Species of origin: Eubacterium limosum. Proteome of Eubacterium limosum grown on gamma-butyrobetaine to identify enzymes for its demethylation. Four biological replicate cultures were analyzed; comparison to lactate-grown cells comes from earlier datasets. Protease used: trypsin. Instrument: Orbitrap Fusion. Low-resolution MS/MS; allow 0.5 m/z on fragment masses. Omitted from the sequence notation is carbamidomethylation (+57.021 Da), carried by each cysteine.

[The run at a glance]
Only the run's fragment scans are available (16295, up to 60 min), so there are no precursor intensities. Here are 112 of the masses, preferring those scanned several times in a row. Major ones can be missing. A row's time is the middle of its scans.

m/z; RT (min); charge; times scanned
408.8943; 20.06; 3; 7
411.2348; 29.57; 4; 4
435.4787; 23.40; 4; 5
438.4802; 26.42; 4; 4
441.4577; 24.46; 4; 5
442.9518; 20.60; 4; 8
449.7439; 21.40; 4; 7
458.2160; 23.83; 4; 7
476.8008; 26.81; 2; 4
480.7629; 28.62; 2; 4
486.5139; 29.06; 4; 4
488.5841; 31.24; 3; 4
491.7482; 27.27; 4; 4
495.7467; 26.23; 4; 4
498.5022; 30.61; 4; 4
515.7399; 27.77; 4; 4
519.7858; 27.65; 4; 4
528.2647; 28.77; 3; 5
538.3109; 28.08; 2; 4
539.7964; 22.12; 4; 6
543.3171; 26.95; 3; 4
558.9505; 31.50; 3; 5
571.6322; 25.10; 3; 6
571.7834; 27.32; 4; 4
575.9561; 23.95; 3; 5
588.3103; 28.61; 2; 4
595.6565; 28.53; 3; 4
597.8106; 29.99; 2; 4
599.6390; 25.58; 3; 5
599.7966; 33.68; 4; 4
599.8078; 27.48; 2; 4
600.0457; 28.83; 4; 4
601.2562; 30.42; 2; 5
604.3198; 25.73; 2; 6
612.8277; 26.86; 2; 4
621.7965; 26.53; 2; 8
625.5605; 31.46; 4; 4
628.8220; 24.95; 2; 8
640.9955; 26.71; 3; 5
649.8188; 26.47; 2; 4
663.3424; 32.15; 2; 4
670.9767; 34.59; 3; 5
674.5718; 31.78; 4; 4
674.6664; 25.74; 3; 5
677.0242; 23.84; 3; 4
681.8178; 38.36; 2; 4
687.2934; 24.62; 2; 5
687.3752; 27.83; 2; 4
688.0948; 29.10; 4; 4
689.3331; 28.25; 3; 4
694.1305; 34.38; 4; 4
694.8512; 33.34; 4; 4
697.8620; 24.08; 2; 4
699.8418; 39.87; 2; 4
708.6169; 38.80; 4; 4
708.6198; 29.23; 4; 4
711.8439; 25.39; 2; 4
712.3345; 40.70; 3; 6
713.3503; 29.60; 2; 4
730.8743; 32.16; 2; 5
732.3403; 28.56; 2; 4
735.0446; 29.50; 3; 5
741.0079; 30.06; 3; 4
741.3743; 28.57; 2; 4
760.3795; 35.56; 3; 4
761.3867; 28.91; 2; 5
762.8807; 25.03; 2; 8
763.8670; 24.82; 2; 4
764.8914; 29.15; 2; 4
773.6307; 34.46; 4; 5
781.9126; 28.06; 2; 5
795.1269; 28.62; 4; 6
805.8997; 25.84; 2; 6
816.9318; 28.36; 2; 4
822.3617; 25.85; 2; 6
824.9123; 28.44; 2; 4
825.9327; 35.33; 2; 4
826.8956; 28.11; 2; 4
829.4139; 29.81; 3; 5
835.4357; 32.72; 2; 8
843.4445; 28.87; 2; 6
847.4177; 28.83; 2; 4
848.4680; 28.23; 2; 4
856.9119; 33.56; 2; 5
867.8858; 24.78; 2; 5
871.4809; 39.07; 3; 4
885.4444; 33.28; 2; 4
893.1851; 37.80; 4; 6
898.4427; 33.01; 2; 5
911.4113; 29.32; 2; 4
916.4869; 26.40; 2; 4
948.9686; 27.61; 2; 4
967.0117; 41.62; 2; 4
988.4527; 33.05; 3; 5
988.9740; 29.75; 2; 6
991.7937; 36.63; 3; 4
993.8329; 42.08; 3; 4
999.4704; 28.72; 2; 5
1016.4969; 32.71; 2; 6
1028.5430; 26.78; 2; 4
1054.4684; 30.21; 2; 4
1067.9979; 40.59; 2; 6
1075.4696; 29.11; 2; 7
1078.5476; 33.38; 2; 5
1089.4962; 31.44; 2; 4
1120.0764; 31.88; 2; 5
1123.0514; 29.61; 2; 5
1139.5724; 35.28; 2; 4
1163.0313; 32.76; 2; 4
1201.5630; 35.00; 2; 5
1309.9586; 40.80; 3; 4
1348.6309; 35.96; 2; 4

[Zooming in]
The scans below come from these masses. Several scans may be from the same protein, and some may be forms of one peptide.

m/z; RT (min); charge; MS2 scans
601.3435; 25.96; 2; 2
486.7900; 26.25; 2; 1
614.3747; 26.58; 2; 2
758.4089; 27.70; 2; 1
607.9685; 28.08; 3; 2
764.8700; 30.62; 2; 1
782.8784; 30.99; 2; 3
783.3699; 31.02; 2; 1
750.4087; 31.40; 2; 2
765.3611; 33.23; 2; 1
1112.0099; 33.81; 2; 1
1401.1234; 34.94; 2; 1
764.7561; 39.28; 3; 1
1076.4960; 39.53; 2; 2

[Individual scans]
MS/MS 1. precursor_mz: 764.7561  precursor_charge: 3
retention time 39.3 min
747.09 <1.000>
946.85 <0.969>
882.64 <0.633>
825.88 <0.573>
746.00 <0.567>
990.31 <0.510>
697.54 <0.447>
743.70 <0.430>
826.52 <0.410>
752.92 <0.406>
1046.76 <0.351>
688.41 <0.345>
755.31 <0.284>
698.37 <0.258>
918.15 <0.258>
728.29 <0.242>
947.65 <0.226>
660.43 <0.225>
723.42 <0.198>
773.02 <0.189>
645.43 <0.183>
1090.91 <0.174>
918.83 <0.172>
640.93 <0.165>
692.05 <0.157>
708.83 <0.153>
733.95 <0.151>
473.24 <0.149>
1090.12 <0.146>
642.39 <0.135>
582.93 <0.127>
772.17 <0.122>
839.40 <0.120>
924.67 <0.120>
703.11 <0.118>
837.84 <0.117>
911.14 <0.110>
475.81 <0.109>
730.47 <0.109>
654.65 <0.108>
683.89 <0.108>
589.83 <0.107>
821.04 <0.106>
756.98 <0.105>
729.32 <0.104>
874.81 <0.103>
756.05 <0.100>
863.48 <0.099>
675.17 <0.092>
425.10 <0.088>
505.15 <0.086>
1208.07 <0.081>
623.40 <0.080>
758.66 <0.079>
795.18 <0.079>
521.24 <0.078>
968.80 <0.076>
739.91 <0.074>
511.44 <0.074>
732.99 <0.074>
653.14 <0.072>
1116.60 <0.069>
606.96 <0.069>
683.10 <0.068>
Candidate peptides:
#1 ISLSGAIEGAINVTAHLGDVNIK, 99%
From: DUF4097 domain-containing protein (B2M23_12065, A0AAC9QV42)
Marked peaks:
  473.24 y4
  645.43 y6
  640.93 y12^2
  697.54 y13^2
  732.99 y14^2
  825.88 y16^2
  882.64 y17^2
  918.15 y18^2
  946.85 y19^2
  990.31 y20^2
  1046.76 y21^2
  1090.12 y22^2
  642.39 b7
  511.44 b6-H2O

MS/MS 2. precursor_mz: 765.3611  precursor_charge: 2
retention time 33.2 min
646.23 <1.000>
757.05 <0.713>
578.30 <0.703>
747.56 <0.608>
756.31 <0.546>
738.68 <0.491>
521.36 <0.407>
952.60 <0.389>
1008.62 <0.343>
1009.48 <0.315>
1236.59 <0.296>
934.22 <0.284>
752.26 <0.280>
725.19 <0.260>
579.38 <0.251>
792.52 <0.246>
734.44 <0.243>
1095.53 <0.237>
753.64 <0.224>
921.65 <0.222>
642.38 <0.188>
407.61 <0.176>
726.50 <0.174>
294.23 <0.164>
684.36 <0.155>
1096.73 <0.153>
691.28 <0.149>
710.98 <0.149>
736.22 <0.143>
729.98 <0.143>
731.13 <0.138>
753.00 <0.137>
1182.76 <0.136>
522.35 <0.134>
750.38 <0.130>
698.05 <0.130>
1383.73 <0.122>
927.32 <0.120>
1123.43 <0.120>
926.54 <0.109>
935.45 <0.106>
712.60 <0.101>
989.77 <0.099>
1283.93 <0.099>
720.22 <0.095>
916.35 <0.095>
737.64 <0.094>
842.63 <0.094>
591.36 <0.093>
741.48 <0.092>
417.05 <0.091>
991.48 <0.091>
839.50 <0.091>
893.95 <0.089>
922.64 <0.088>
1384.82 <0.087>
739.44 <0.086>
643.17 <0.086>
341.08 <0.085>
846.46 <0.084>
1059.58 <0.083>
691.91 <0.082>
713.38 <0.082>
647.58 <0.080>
Candidate peptides:
#1 N[Deamidated]MTSSSETIGNIFK, 99%
From: Uncharacterized protein (B2M23_09855, A0AAC9QUB2)
Marked peaks:
  294.23 y2
  521.36 y4
  578.30 y5
  691.28 y6
  792.52 y7
  921.65 y8
  1008.62 y9
  1095.53 y10
  1182.76 y11
  1283.93 y12
  642.38 y12^2
  839.50 b8
  952.60 b9
  1123.43 b11
  1236.59 b12
  1383.73 b13
  417.05 b4-H2O
  591.36 b6-H2O
  720.22 b7-H2O
  991.48 b10-H2O or y9-NH3
  756.31 parent-H2O^2
  579.38 y5 iso1
  922.64 y8 iso1
  1384.82 b13 iso1

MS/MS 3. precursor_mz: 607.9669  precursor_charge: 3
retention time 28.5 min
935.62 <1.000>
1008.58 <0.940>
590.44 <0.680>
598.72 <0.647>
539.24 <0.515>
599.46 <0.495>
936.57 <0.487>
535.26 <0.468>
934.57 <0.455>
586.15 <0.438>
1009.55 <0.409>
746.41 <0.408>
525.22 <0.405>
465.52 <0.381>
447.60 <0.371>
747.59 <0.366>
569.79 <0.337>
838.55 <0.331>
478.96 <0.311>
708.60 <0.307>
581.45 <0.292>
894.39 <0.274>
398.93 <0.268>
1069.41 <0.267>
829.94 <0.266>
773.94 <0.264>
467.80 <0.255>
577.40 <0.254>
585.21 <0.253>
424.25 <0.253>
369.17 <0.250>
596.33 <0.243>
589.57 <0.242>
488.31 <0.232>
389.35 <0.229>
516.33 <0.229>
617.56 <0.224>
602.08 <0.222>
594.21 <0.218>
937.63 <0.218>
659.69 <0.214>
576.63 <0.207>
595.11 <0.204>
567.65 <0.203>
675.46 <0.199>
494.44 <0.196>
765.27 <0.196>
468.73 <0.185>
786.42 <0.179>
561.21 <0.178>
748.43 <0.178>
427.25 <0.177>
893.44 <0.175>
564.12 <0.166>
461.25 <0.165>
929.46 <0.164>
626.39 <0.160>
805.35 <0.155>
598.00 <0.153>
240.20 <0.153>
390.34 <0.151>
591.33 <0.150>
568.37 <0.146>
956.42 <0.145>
Candidate peptides:
#1 EKGSLNNADFEEVLEK, 99%
From: RNA polymerase sigma factor SigA (sigA, A0A6N3GWE8)
Marked peaks:
  389.35 y3
  488.31 y4
  746.41 y6
  893.44 y7
  1008.58 y8
  929.46 b9
  465.52 b9^2
  539.24 b10^2
  838.55 b15^2
  240.20 b2-H2O
  398.93 b8-H2O^2
  773.94 b14^2 or y14-H2O^2
  602.08 parent-H2O^3
  1009.55 y8 iso1

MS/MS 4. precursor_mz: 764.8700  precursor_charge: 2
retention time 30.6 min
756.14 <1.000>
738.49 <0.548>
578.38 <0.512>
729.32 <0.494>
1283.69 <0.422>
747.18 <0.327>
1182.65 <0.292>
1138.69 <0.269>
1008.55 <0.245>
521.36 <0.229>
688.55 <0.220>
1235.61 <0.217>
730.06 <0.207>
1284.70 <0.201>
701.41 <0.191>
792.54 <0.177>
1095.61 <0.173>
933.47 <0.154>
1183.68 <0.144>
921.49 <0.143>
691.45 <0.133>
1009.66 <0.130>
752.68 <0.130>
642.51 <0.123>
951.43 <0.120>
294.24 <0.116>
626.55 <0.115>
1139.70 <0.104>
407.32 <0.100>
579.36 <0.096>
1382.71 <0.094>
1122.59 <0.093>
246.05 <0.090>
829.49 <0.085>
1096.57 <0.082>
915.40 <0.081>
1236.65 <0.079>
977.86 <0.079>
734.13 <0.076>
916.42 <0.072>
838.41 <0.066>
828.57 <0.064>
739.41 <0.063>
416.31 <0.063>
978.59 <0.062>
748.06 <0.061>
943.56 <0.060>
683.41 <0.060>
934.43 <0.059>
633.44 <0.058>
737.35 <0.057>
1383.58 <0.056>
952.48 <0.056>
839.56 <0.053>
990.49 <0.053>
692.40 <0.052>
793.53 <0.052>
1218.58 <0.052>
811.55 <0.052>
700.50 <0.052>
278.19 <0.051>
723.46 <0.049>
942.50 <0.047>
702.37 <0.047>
Compared with scan 2, this peptide measures about 0.98 Da lighter. Shared peaks include scan 2's y6, y7, y8, y9, y10, y11, y12 and y12^2.
Candidate peptides:
#1 NMTSSSETIGNIFK, 99%
From: Uncharacterized protein (B2M23_09855, A0AAC9QUB2)
Marked peaks:
  294.24 y2
  407.32 y3
  521.36 y4
  578.38 y5
  691.45 y6
  792.54 y7
  921.49 y8
  1008.55 y9
  1095.61 y10
  1182.65 y11
  1283.69 y12
  642.51 y12^2
  246.05 b2
  737.35 b7
  838.41 b8
  951.43 b9
  1122.59 b11
  1235.61 b12
  1382.71 b13
  633.44 y12-H2O^2
  416.31 b4-H2O
  933.47 b9-H2O
  1218.58 b12-NH3
  756.14 parent-H2O^2
  579.36 y5 iso1
  692.40 y6 iso1
  793.53 y7 iso1
  952.48 b9 iso1
  1009.66 y9 iso1
  1096.57 y10 iso1
  1183.68 y11 iso1
  1236.65 b12 iso1
  1284.70 y12 iso1
  1383.58 b13 iso1

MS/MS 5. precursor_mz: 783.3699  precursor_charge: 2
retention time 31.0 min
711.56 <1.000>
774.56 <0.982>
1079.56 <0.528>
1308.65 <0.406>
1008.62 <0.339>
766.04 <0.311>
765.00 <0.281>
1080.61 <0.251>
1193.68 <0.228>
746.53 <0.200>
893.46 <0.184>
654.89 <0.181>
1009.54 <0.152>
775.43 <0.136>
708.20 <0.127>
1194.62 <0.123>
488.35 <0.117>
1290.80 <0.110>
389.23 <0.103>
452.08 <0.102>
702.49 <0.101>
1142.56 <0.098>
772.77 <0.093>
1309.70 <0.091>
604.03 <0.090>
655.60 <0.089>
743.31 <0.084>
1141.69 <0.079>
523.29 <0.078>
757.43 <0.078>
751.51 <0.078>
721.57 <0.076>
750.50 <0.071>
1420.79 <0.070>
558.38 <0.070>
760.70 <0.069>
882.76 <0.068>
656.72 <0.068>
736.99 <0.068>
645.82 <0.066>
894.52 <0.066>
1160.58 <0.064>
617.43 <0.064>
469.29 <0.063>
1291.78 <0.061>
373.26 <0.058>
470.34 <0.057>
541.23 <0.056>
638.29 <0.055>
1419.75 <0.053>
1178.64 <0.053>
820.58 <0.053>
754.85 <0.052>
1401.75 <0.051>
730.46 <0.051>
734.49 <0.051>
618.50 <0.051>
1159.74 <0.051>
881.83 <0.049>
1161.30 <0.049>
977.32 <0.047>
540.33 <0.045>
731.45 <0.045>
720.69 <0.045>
Relative to scan 3, the neutral mass is about 256.15 Da lighter. Recurring here: that scan's y3, y4, y6, y7 and y8.
Candidate peptides:
#1 GSLN[Deamidated]NADFEEVLEK, 75%
#2 GSLNN[Deamidated]ADFEEVLEK, 20%
Positional isomers that this scan does not fully resolve.
From: RNA polymerase sigma factor SigA (sigA, A0A6N3GWE8)
Marked peaks (best match):
  389.23 y3
  488.35 y4
  617.43 y5
  746.53 y6
  893.46 y7
  1008.62 y8
  1079.56 y9
  1193.68 y10
  1308.65 y11
  654.89 y11^2
  711.56 y12^2
  373.26 b4
  558.38 b6
  820.58 b8
  1290.80 b12
  1419.75 b13
  702.49 y12-H2O^2
  469.29 b5-H2O
  541.23 b6-NH3
  1160.58 b11-NH3
  1401.75 b13-H2O
  774.56 parent-H2O^2
  894.52 y7 iso1
  1009.54 y8 iso1
  1080.61 y9 iso1
  1194.62 y10 iso1
  1291.78 b12 iso1
  1309.70 y11 iso1

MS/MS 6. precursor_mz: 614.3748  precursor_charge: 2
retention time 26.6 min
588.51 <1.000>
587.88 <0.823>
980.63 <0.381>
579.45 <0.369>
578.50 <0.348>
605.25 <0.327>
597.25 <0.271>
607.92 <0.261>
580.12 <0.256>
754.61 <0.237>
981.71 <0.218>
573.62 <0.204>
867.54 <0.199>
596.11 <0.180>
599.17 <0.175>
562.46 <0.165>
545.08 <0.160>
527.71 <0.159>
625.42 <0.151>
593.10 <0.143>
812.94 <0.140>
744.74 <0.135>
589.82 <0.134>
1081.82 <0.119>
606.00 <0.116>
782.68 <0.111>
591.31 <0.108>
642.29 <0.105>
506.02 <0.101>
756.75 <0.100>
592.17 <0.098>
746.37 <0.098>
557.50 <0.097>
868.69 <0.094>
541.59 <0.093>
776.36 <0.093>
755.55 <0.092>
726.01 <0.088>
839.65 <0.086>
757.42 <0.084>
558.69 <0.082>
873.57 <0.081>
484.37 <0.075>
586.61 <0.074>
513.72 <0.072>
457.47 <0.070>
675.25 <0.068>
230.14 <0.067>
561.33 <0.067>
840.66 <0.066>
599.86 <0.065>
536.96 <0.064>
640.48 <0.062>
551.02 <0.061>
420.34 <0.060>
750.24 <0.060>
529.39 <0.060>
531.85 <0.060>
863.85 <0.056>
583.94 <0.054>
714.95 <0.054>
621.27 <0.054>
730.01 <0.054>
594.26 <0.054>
Candidate peptides:
#1 VRVEGVNILTK, 99%
From: Large ribosomal subunit protein uL24 (rplX, A0A0U3FSJ0)
Marked peaks:
  588.51 y5
  744.74 y7
  873.57 y8
  484.37 b4
  640.48 b6
  754.61 b7
  867.54 b8
  980.63 b9
  1081.82 b10
  230.14 y2-H2O
  457.47 y4-NH3
  541.59 b5 or b10^2
  605.25 parent-H2O^2
  755.55 b7 iso1
  868.69 b8 iso1
  981.71 b9 iso1

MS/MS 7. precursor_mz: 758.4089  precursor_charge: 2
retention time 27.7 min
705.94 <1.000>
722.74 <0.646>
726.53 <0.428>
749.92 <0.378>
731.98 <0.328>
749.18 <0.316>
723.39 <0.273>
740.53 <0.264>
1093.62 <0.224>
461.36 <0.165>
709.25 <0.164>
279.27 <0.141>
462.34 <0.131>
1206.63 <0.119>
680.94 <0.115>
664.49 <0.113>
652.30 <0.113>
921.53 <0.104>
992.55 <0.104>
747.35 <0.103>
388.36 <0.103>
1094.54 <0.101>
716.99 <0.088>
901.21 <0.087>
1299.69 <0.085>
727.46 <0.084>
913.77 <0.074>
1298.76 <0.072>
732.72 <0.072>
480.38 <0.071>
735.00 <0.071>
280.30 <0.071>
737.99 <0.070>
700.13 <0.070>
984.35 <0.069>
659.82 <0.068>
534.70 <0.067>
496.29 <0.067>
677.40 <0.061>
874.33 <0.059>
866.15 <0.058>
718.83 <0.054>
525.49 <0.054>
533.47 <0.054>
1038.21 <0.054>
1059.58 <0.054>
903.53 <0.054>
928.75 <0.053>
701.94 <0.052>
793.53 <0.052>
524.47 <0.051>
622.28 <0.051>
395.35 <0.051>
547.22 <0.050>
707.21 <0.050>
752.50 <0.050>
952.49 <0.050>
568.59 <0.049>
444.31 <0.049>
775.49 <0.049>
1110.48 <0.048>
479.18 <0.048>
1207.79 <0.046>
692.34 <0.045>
Candidate peptides:
#1 VPLLTAEQEM[Oxidation]GIAK, 98%
From: RNA polymerase sigma factor SigA (sigA, A0A6N3GWE8)
Marked peaks:
  388.36 y4
  664.49 y6
  921.53 y8
  461.36 y8^2
  992.55 y9
  1093.62 y10
  1206.63 y11
  709.25 y13^2
  524.47 b5
  1298.76 b12
  775.49 y7-NH3
  903.53 y8-H2O
  395.35 a4
  749.18 parent-H2O^2
  1094.54 y10 iso1
  1207.79 y11 iso1

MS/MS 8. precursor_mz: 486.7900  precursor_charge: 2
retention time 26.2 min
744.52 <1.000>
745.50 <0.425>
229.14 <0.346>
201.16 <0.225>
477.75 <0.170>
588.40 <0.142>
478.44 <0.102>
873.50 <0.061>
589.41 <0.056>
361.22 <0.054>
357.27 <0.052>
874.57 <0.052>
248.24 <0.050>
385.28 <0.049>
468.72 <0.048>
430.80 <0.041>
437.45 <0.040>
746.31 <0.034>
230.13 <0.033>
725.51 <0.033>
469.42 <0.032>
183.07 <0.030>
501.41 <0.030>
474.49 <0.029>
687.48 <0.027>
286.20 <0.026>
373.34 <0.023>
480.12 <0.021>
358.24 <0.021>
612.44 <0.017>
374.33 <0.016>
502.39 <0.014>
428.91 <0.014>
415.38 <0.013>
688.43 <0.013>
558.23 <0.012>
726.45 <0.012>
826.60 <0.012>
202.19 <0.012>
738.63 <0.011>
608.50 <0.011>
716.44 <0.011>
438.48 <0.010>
Against scan 6, this peptide measures about 255.17 Da lighter. Recurring here: scan 6's y5, y7 and y8. Moved by the same mass: that scan's b4 to 229.14 (b2 here), b6 to 385.28 (b4 here), b9 to 725.51 (b7 here).
Candidate peptides:
#1 VEGVNILTK, 99%
From: Large ribosomal subunit protein uL24 (rplX, A0A0U3FSJ0)
Marked peaks:
  248.24 y2
  361.22 y3
  474.49 y4
  588.40 y5
  687.48 y6
  744.52 y7
  873.50 y8
  437.45 y8^2
  229.14 b2
  286.20 b3
  385.28 b4
  725.51 b7
  201.16 a2
  357.27 a4
  477.75 parent-H2O^2
  589.41 y5 iso1
  688.43 y6 iso1
  745.50 y7 iso1

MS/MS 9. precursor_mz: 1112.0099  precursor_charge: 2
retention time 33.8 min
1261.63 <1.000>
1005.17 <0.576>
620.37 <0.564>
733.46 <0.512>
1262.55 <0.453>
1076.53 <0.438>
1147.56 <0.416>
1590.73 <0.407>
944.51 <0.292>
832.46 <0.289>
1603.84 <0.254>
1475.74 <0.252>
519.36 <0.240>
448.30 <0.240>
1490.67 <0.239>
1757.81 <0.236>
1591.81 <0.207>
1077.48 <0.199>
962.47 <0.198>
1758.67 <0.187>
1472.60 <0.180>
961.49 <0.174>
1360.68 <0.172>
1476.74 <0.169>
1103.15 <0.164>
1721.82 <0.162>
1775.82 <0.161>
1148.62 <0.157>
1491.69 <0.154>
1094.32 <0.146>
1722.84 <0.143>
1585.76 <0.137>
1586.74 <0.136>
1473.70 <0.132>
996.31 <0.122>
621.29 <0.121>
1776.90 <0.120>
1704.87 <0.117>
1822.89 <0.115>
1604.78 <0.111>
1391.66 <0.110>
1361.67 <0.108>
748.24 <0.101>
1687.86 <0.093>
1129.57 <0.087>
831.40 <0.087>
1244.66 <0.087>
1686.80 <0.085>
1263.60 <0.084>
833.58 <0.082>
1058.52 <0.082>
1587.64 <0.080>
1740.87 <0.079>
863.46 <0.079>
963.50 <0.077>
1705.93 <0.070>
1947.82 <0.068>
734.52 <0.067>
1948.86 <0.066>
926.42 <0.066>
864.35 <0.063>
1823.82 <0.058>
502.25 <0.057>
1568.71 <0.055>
Candidate peptides:
#1 ITWTMDDVNADEVLTAGDEK, 99%
From: Uncharacterized protein (B2M23_09855, A0AAC9QUB2)
Marked peaks:
  448.30 y4
  519.36 y5
  620.37 y6
  733.46 y7
  832.46 y8
  961.49 y9
  1147.56 y11
  1261.63 y12
  1360.68 y13
  1475.74 y14
  1590.73 y15
  1721.82 y16
  1822.89 y17
  1005.17 y18^2
  748.24 b6
  863.46 b7
  962.47 b8
  1391.66 b12
  1490.67 b13
  1603.84 b14
  1704.87 b15
  1775.82 b16
  1947.82 b18
  1472.60 b13-H2O
  1585.76 b14-H2O
  1686.80 b15-H2O
  1757.81 b16-H2O
  944.51 y9-NH3 or b8-H2O
  1058.52 b9-H2O or y10-H2O
  1076.53 y10 or b9
  1129.57 b10-H2O or y11-H2O
  1244.66 b11-H2O or y12-NH3
  1103.15 parent-H2O^2
  621.29 y6 iso1
  734.52 y7 iso1
  833.58 y8 iso1
  963.50 b8 iso1
  1148.62 y11 iso1
  1361.67 y13 iso1
  1476.74 y14 iso1
  1491.69 b13 iso1
  1591.81 y15 iso1
  1604.78 b14 iso1
  1687.86 b15-H2O iso1
  1705.93 b15 iso1
  1722.84 y16 iso1
  1758.67 b16-H2O iso1
  1776.90 b16 iso1
  1823.82 y17 iso1
  1948.86 b18 iso1

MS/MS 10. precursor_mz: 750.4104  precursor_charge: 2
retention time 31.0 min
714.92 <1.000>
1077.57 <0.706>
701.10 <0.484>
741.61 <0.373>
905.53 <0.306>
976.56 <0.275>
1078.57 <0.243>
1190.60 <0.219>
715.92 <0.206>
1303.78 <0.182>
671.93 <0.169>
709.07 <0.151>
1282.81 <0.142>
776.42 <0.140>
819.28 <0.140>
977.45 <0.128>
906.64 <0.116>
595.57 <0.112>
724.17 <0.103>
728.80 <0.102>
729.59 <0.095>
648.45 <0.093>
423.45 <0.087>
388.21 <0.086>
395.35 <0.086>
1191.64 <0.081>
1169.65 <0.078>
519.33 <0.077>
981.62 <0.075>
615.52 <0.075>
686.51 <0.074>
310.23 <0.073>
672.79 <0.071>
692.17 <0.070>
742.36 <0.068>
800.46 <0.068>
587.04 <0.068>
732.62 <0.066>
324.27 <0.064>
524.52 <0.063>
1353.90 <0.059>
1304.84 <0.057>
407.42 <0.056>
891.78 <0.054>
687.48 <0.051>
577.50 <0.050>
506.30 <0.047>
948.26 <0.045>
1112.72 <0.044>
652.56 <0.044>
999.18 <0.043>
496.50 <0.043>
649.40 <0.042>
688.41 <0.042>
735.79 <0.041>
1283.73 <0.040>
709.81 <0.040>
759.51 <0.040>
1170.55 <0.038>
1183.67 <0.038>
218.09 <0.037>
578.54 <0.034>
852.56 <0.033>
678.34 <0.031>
Compared with scan 7, the neutral mass is about 16.00 Da lighter. The peaks in common include scan 7's b5 and y4. Shifted by that mass: scan 7's b12 to 1282.81, y6 to 648.45, y8 to 905.53, y9 to 976.56, y10 to 1077.57.
Candidate peptides:
#1 VPLLTAEQEMGIAK, 99%
From: RNA polymerase sigma factor SigA (sigA, A0A6N3GWE8)
Marked peaks:
  218.09 y2
  388.21 y4
  519.33 y5
  648.45 y6
  776.42 y7
  905.53 y8
  976.56 y9
  1077.57 y10
  1190.60 y11
  1303.78 y12
  652.56 y12^2
  701.10 y13^2
  310.23 b3
  423.45 b4
  524.52 b5
  595.57 b6
  852.56 b8
  981.62 b9
  1112.72 b10
  1169.65 b11
  1282.81 b12
  1353.90 b13
  759.51 y7-NH3
  506.30 b5-H2O
  577.50 b6-H2O
  395.35 a4
  496.50 a5
  741.61 parent-H2O^2
  649.40 y6 iso1
  906.64 y8 iso1
  977.45 y9 iso1
  1078.57 y10 iso1
  1170.55 b11 iso1
  1191.64 y11 iso1
  1283.73 b12 iso1
  1304.84 y12 iso1

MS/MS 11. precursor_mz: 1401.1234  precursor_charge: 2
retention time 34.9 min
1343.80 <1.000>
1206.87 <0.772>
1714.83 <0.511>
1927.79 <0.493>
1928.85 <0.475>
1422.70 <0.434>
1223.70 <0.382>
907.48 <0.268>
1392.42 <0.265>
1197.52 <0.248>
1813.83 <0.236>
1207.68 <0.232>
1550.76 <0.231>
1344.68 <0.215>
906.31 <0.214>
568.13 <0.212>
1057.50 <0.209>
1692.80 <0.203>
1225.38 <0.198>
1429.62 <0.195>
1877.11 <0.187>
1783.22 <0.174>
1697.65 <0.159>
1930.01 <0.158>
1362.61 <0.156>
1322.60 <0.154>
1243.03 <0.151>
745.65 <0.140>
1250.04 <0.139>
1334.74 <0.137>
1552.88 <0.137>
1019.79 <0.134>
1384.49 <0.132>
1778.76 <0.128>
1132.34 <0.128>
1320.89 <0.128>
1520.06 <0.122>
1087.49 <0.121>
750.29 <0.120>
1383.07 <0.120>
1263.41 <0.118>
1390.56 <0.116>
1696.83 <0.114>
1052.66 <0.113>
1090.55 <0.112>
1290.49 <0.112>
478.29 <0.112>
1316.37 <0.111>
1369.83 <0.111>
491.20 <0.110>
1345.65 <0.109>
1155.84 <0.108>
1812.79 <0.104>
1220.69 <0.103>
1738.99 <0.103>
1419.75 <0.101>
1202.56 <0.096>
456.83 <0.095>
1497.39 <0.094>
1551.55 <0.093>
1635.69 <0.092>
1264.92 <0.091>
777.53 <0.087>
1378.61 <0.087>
Candidate peptides: no peptide assigned

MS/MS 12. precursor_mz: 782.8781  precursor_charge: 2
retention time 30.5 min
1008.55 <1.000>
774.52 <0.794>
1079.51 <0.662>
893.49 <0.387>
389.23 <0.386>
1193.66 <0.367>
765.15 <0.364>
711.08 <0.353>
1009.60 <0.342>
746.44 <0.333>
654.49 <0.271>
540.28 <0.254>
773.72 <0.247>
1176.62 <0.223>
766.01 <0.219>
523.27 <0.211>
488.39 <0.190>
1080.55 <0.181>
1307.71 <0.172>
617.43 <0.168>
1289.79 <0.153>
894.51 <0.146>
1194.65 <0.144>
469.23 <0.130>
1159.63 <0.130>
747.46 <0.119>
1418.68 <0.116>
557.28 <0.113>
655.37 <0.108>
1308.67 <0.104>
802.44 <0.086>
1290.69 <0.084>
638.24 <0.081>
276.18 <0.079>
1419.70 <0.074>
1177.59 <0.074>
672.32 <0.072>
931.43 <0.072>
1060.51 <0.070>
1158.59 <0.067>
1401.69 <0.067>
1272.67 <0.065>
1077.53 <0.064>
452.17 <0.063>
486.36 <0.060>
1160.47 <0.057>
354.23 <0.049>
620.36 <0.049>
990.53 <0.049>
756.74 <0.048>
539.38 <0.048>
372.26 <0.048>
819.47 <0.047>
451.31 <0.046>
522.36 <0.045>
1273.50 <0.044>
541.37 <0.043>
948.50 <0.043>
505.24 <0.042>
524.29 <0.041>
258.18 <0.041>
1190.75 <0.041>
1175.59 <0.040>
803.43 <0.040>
Relative to scan 3, this peptide measures about 257.14 Da lighter. Recurring here: scan 3's y3, y4, y6, y7 and y8. Moved by the same mass: that scan's b9 to 672.32 (b7 here).
Candidate peptides:
#1 GSLNNADFEEVLEK, 99%
From: RNA polymerase sigma factor SigA (sigA, A0A6N3GWE8)
Marked peaks:
  276.18 y2
  389.23 y3
  488.39 y4
  617.43 y5
  746.44 y6
  893.49 y7
  1008.55 y8
  1079.51 y9
  1193.66 y10
  1307.71 y11
  711.08 y12^2
  486.36 b5
  557.28 b6
  672.32 b7
  819.47 b8
  948.50 b9
  1077.53 b10
  1176.62 b11
  1289.79 b12
  1418.68 b13
  990.53 y8-H2O
  1175.59 y10-H2O
  354.23 b4-H2O
  469.23 b5-NH3
  539.38 b6-H2O
  540.28 b6-NH3
  802.44 b8-NH3
  931.43 b9-NH3
  1060.51 b10-NH3
  1158.59 b11-H2O
  1159.63 b11-NH3
  1272.67 b12-NH3
  1401.69 b13-NH3
  654.49 y11^2 or b7-H2O
  773.72 parent-H2O^2
  541.37 b6-NH3 iso1
  747.46 y6 iso1
  803.43 b8-NH3 iso1
  894.51 y7 iso1
  1009.60 y8 iso1
  1080.55 y9 iso1
  1160.47 b11-NH3 iso1
  1177.59 b11 iso1
  1194.65 y10 iso1
  1273.50 b12-NH3 iso1
  1308.67 y11 iso1
  1419.70 b13 iso1

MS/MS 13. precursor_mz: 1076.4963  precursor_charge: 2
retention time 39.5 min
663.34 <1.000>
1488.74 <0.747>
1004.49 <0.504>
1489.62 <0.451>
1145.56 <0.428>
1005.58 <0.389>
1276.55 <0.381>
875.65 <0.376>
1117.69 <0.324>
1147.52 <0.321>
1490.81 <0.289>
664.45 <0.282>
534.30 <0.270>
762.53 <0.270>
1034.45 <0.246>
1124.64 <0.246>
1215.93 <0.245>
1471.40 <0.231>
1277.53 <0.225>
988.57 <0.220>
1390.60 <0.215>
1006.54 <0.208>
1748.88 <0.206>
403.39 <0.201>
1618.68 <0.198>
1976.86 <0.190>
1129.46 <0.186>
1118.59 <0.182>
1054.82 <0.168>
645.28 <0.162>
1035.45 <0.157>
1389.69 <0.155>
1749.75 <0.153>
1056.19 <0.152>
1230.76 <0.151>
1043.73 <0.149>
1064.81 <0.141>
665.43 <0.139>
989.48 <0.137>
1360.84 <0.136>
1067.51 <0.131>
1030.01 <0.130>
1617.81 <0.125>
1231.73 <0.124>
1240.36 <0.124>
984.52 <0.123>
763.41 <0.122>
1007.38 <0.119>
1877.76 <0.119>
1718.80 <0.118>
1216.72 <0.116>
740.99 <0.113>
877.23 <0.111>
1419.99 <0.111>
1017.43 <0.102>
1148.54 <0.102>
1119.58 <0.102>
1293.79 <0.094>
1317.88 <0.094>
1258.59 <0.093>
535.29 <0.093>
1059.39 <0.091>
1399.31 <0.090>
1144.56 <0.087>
Candidate peptides: unassigned

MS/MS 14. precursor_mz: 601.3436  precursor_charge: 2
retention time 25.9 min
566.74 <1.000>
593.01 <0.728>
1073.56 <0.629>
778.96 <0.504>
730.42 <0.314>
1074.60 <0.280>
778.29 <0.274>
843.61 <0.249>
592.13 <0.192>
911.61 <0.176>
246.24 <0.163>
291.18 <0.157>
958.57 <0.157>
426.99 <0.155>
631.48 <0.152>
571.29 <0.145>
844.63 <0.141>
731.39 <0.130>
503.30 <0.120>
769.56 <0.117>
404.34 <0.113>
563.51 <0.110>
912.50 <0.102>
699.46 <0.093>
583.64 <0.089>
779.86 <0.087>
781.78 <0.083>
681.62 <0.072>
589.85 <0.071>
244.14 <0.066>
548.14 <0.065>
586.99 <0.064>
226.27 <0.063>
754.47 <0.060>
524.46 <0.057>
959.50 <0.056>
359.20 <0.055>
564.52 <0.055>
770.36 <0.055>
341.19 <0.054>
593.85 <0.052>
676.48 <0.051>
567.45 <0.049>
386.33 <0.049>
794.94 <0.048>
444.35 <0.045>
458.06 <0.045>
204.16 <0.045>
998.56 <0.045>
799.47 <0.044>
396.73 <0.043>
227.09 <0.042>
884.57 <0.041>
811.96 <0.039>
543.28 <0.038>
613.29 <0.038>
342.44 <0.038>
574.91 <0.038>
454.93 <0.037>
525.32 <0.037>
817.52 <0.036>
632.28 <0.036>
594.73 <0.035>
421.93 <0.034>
Candidate peptides:
#1 KDDIVQVISGK, 99%
From: Large ribosomal subunit protein uL24 (rplX, A0A0U3FSJ0)
Marked peaks:
  204.16 y2
  291.18 y3
  404.34 y4
  503.30 y5
  631.48 y6
  730.42 y7
  843.61 y8
  958.57 y9
  1073.56 y10
  244.14 b2
  359.20 b3
  571.29 b5
  699.46 b6
  911.61 b8
  998.56 b9
  386.33 y4-H2O
  613.29 y6-H2O
  226.27 b2-H2O
  341.19 b3-H2O
  444.35 a4
  543.28 a5
  632.28 y6 iso1
  731.39 y7 iso1
  844.63 y8 iso1
  912.50 b8 iso1
  959.50 y9 iso1
  1074.60 y10 iso1

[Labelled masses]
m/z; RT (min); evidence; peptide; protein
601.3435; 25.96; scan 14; KDDIVQVISGK; rplX
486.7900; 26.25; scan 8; VEGVNILTK; rplX
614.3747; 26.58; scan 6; VRVEGVNILTK; rplX
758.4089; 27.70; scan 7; VPLLTAEQEM[Oxidation]GIAK; sigA
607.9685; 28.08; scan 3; EKGSLNNADFEEVLEK; sigA
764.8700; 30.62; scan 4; NMTSSSETIGNIFK; Uncharacterized protein (A0AAC9QUB2)
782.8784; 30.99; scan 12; GSLNNADFEEVLEK; sigA
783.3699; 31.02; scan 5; GSLN[Deamidated]NADFEEVLEK (site uncertain); sigA
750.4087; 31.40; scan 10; VPLLTAEQEMGIAK; sigA
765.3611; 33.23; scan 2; N[Deamidated]MTSSSETIGNIFK; Uncharacterized protein (A0AAC9QUB2)
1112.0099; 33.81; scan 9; ITWTMDDVNADEVLTAGDEK; Uncharacterized protein (A0AAC9QUB2)
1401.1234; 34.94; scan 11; no label; -
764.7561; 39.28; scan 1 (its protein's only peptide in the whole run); ISLSGAIEGAINVTAHLGDVNIK; DUF4097 domain-containing protein (A0AAC9QV42) (rests on one peptide)
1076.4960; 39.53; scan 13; no label; -

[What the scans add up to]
- Scans 2, 4 and 9: 2 peptides of Uncharacterized protein (B2M23_09855, A0AAC9QUB2). These scans cover residues 29-62 of its 88 residues.
- Scans 3, 5, 7, 10 and 12: 3 peptides of RNA polymerase sigma factor SigA (sigA, A0A6N3GWE8). These scans cover residues 41-56 and 136-149 of its 395 residues.
- Scans 6, 8 and 14: 3 peptides of Large ribosomal subunit protein uL24 (rplX, A0A0U3FSJ0). These scans cover residues 9-19 and 37-47 of its 108 residues.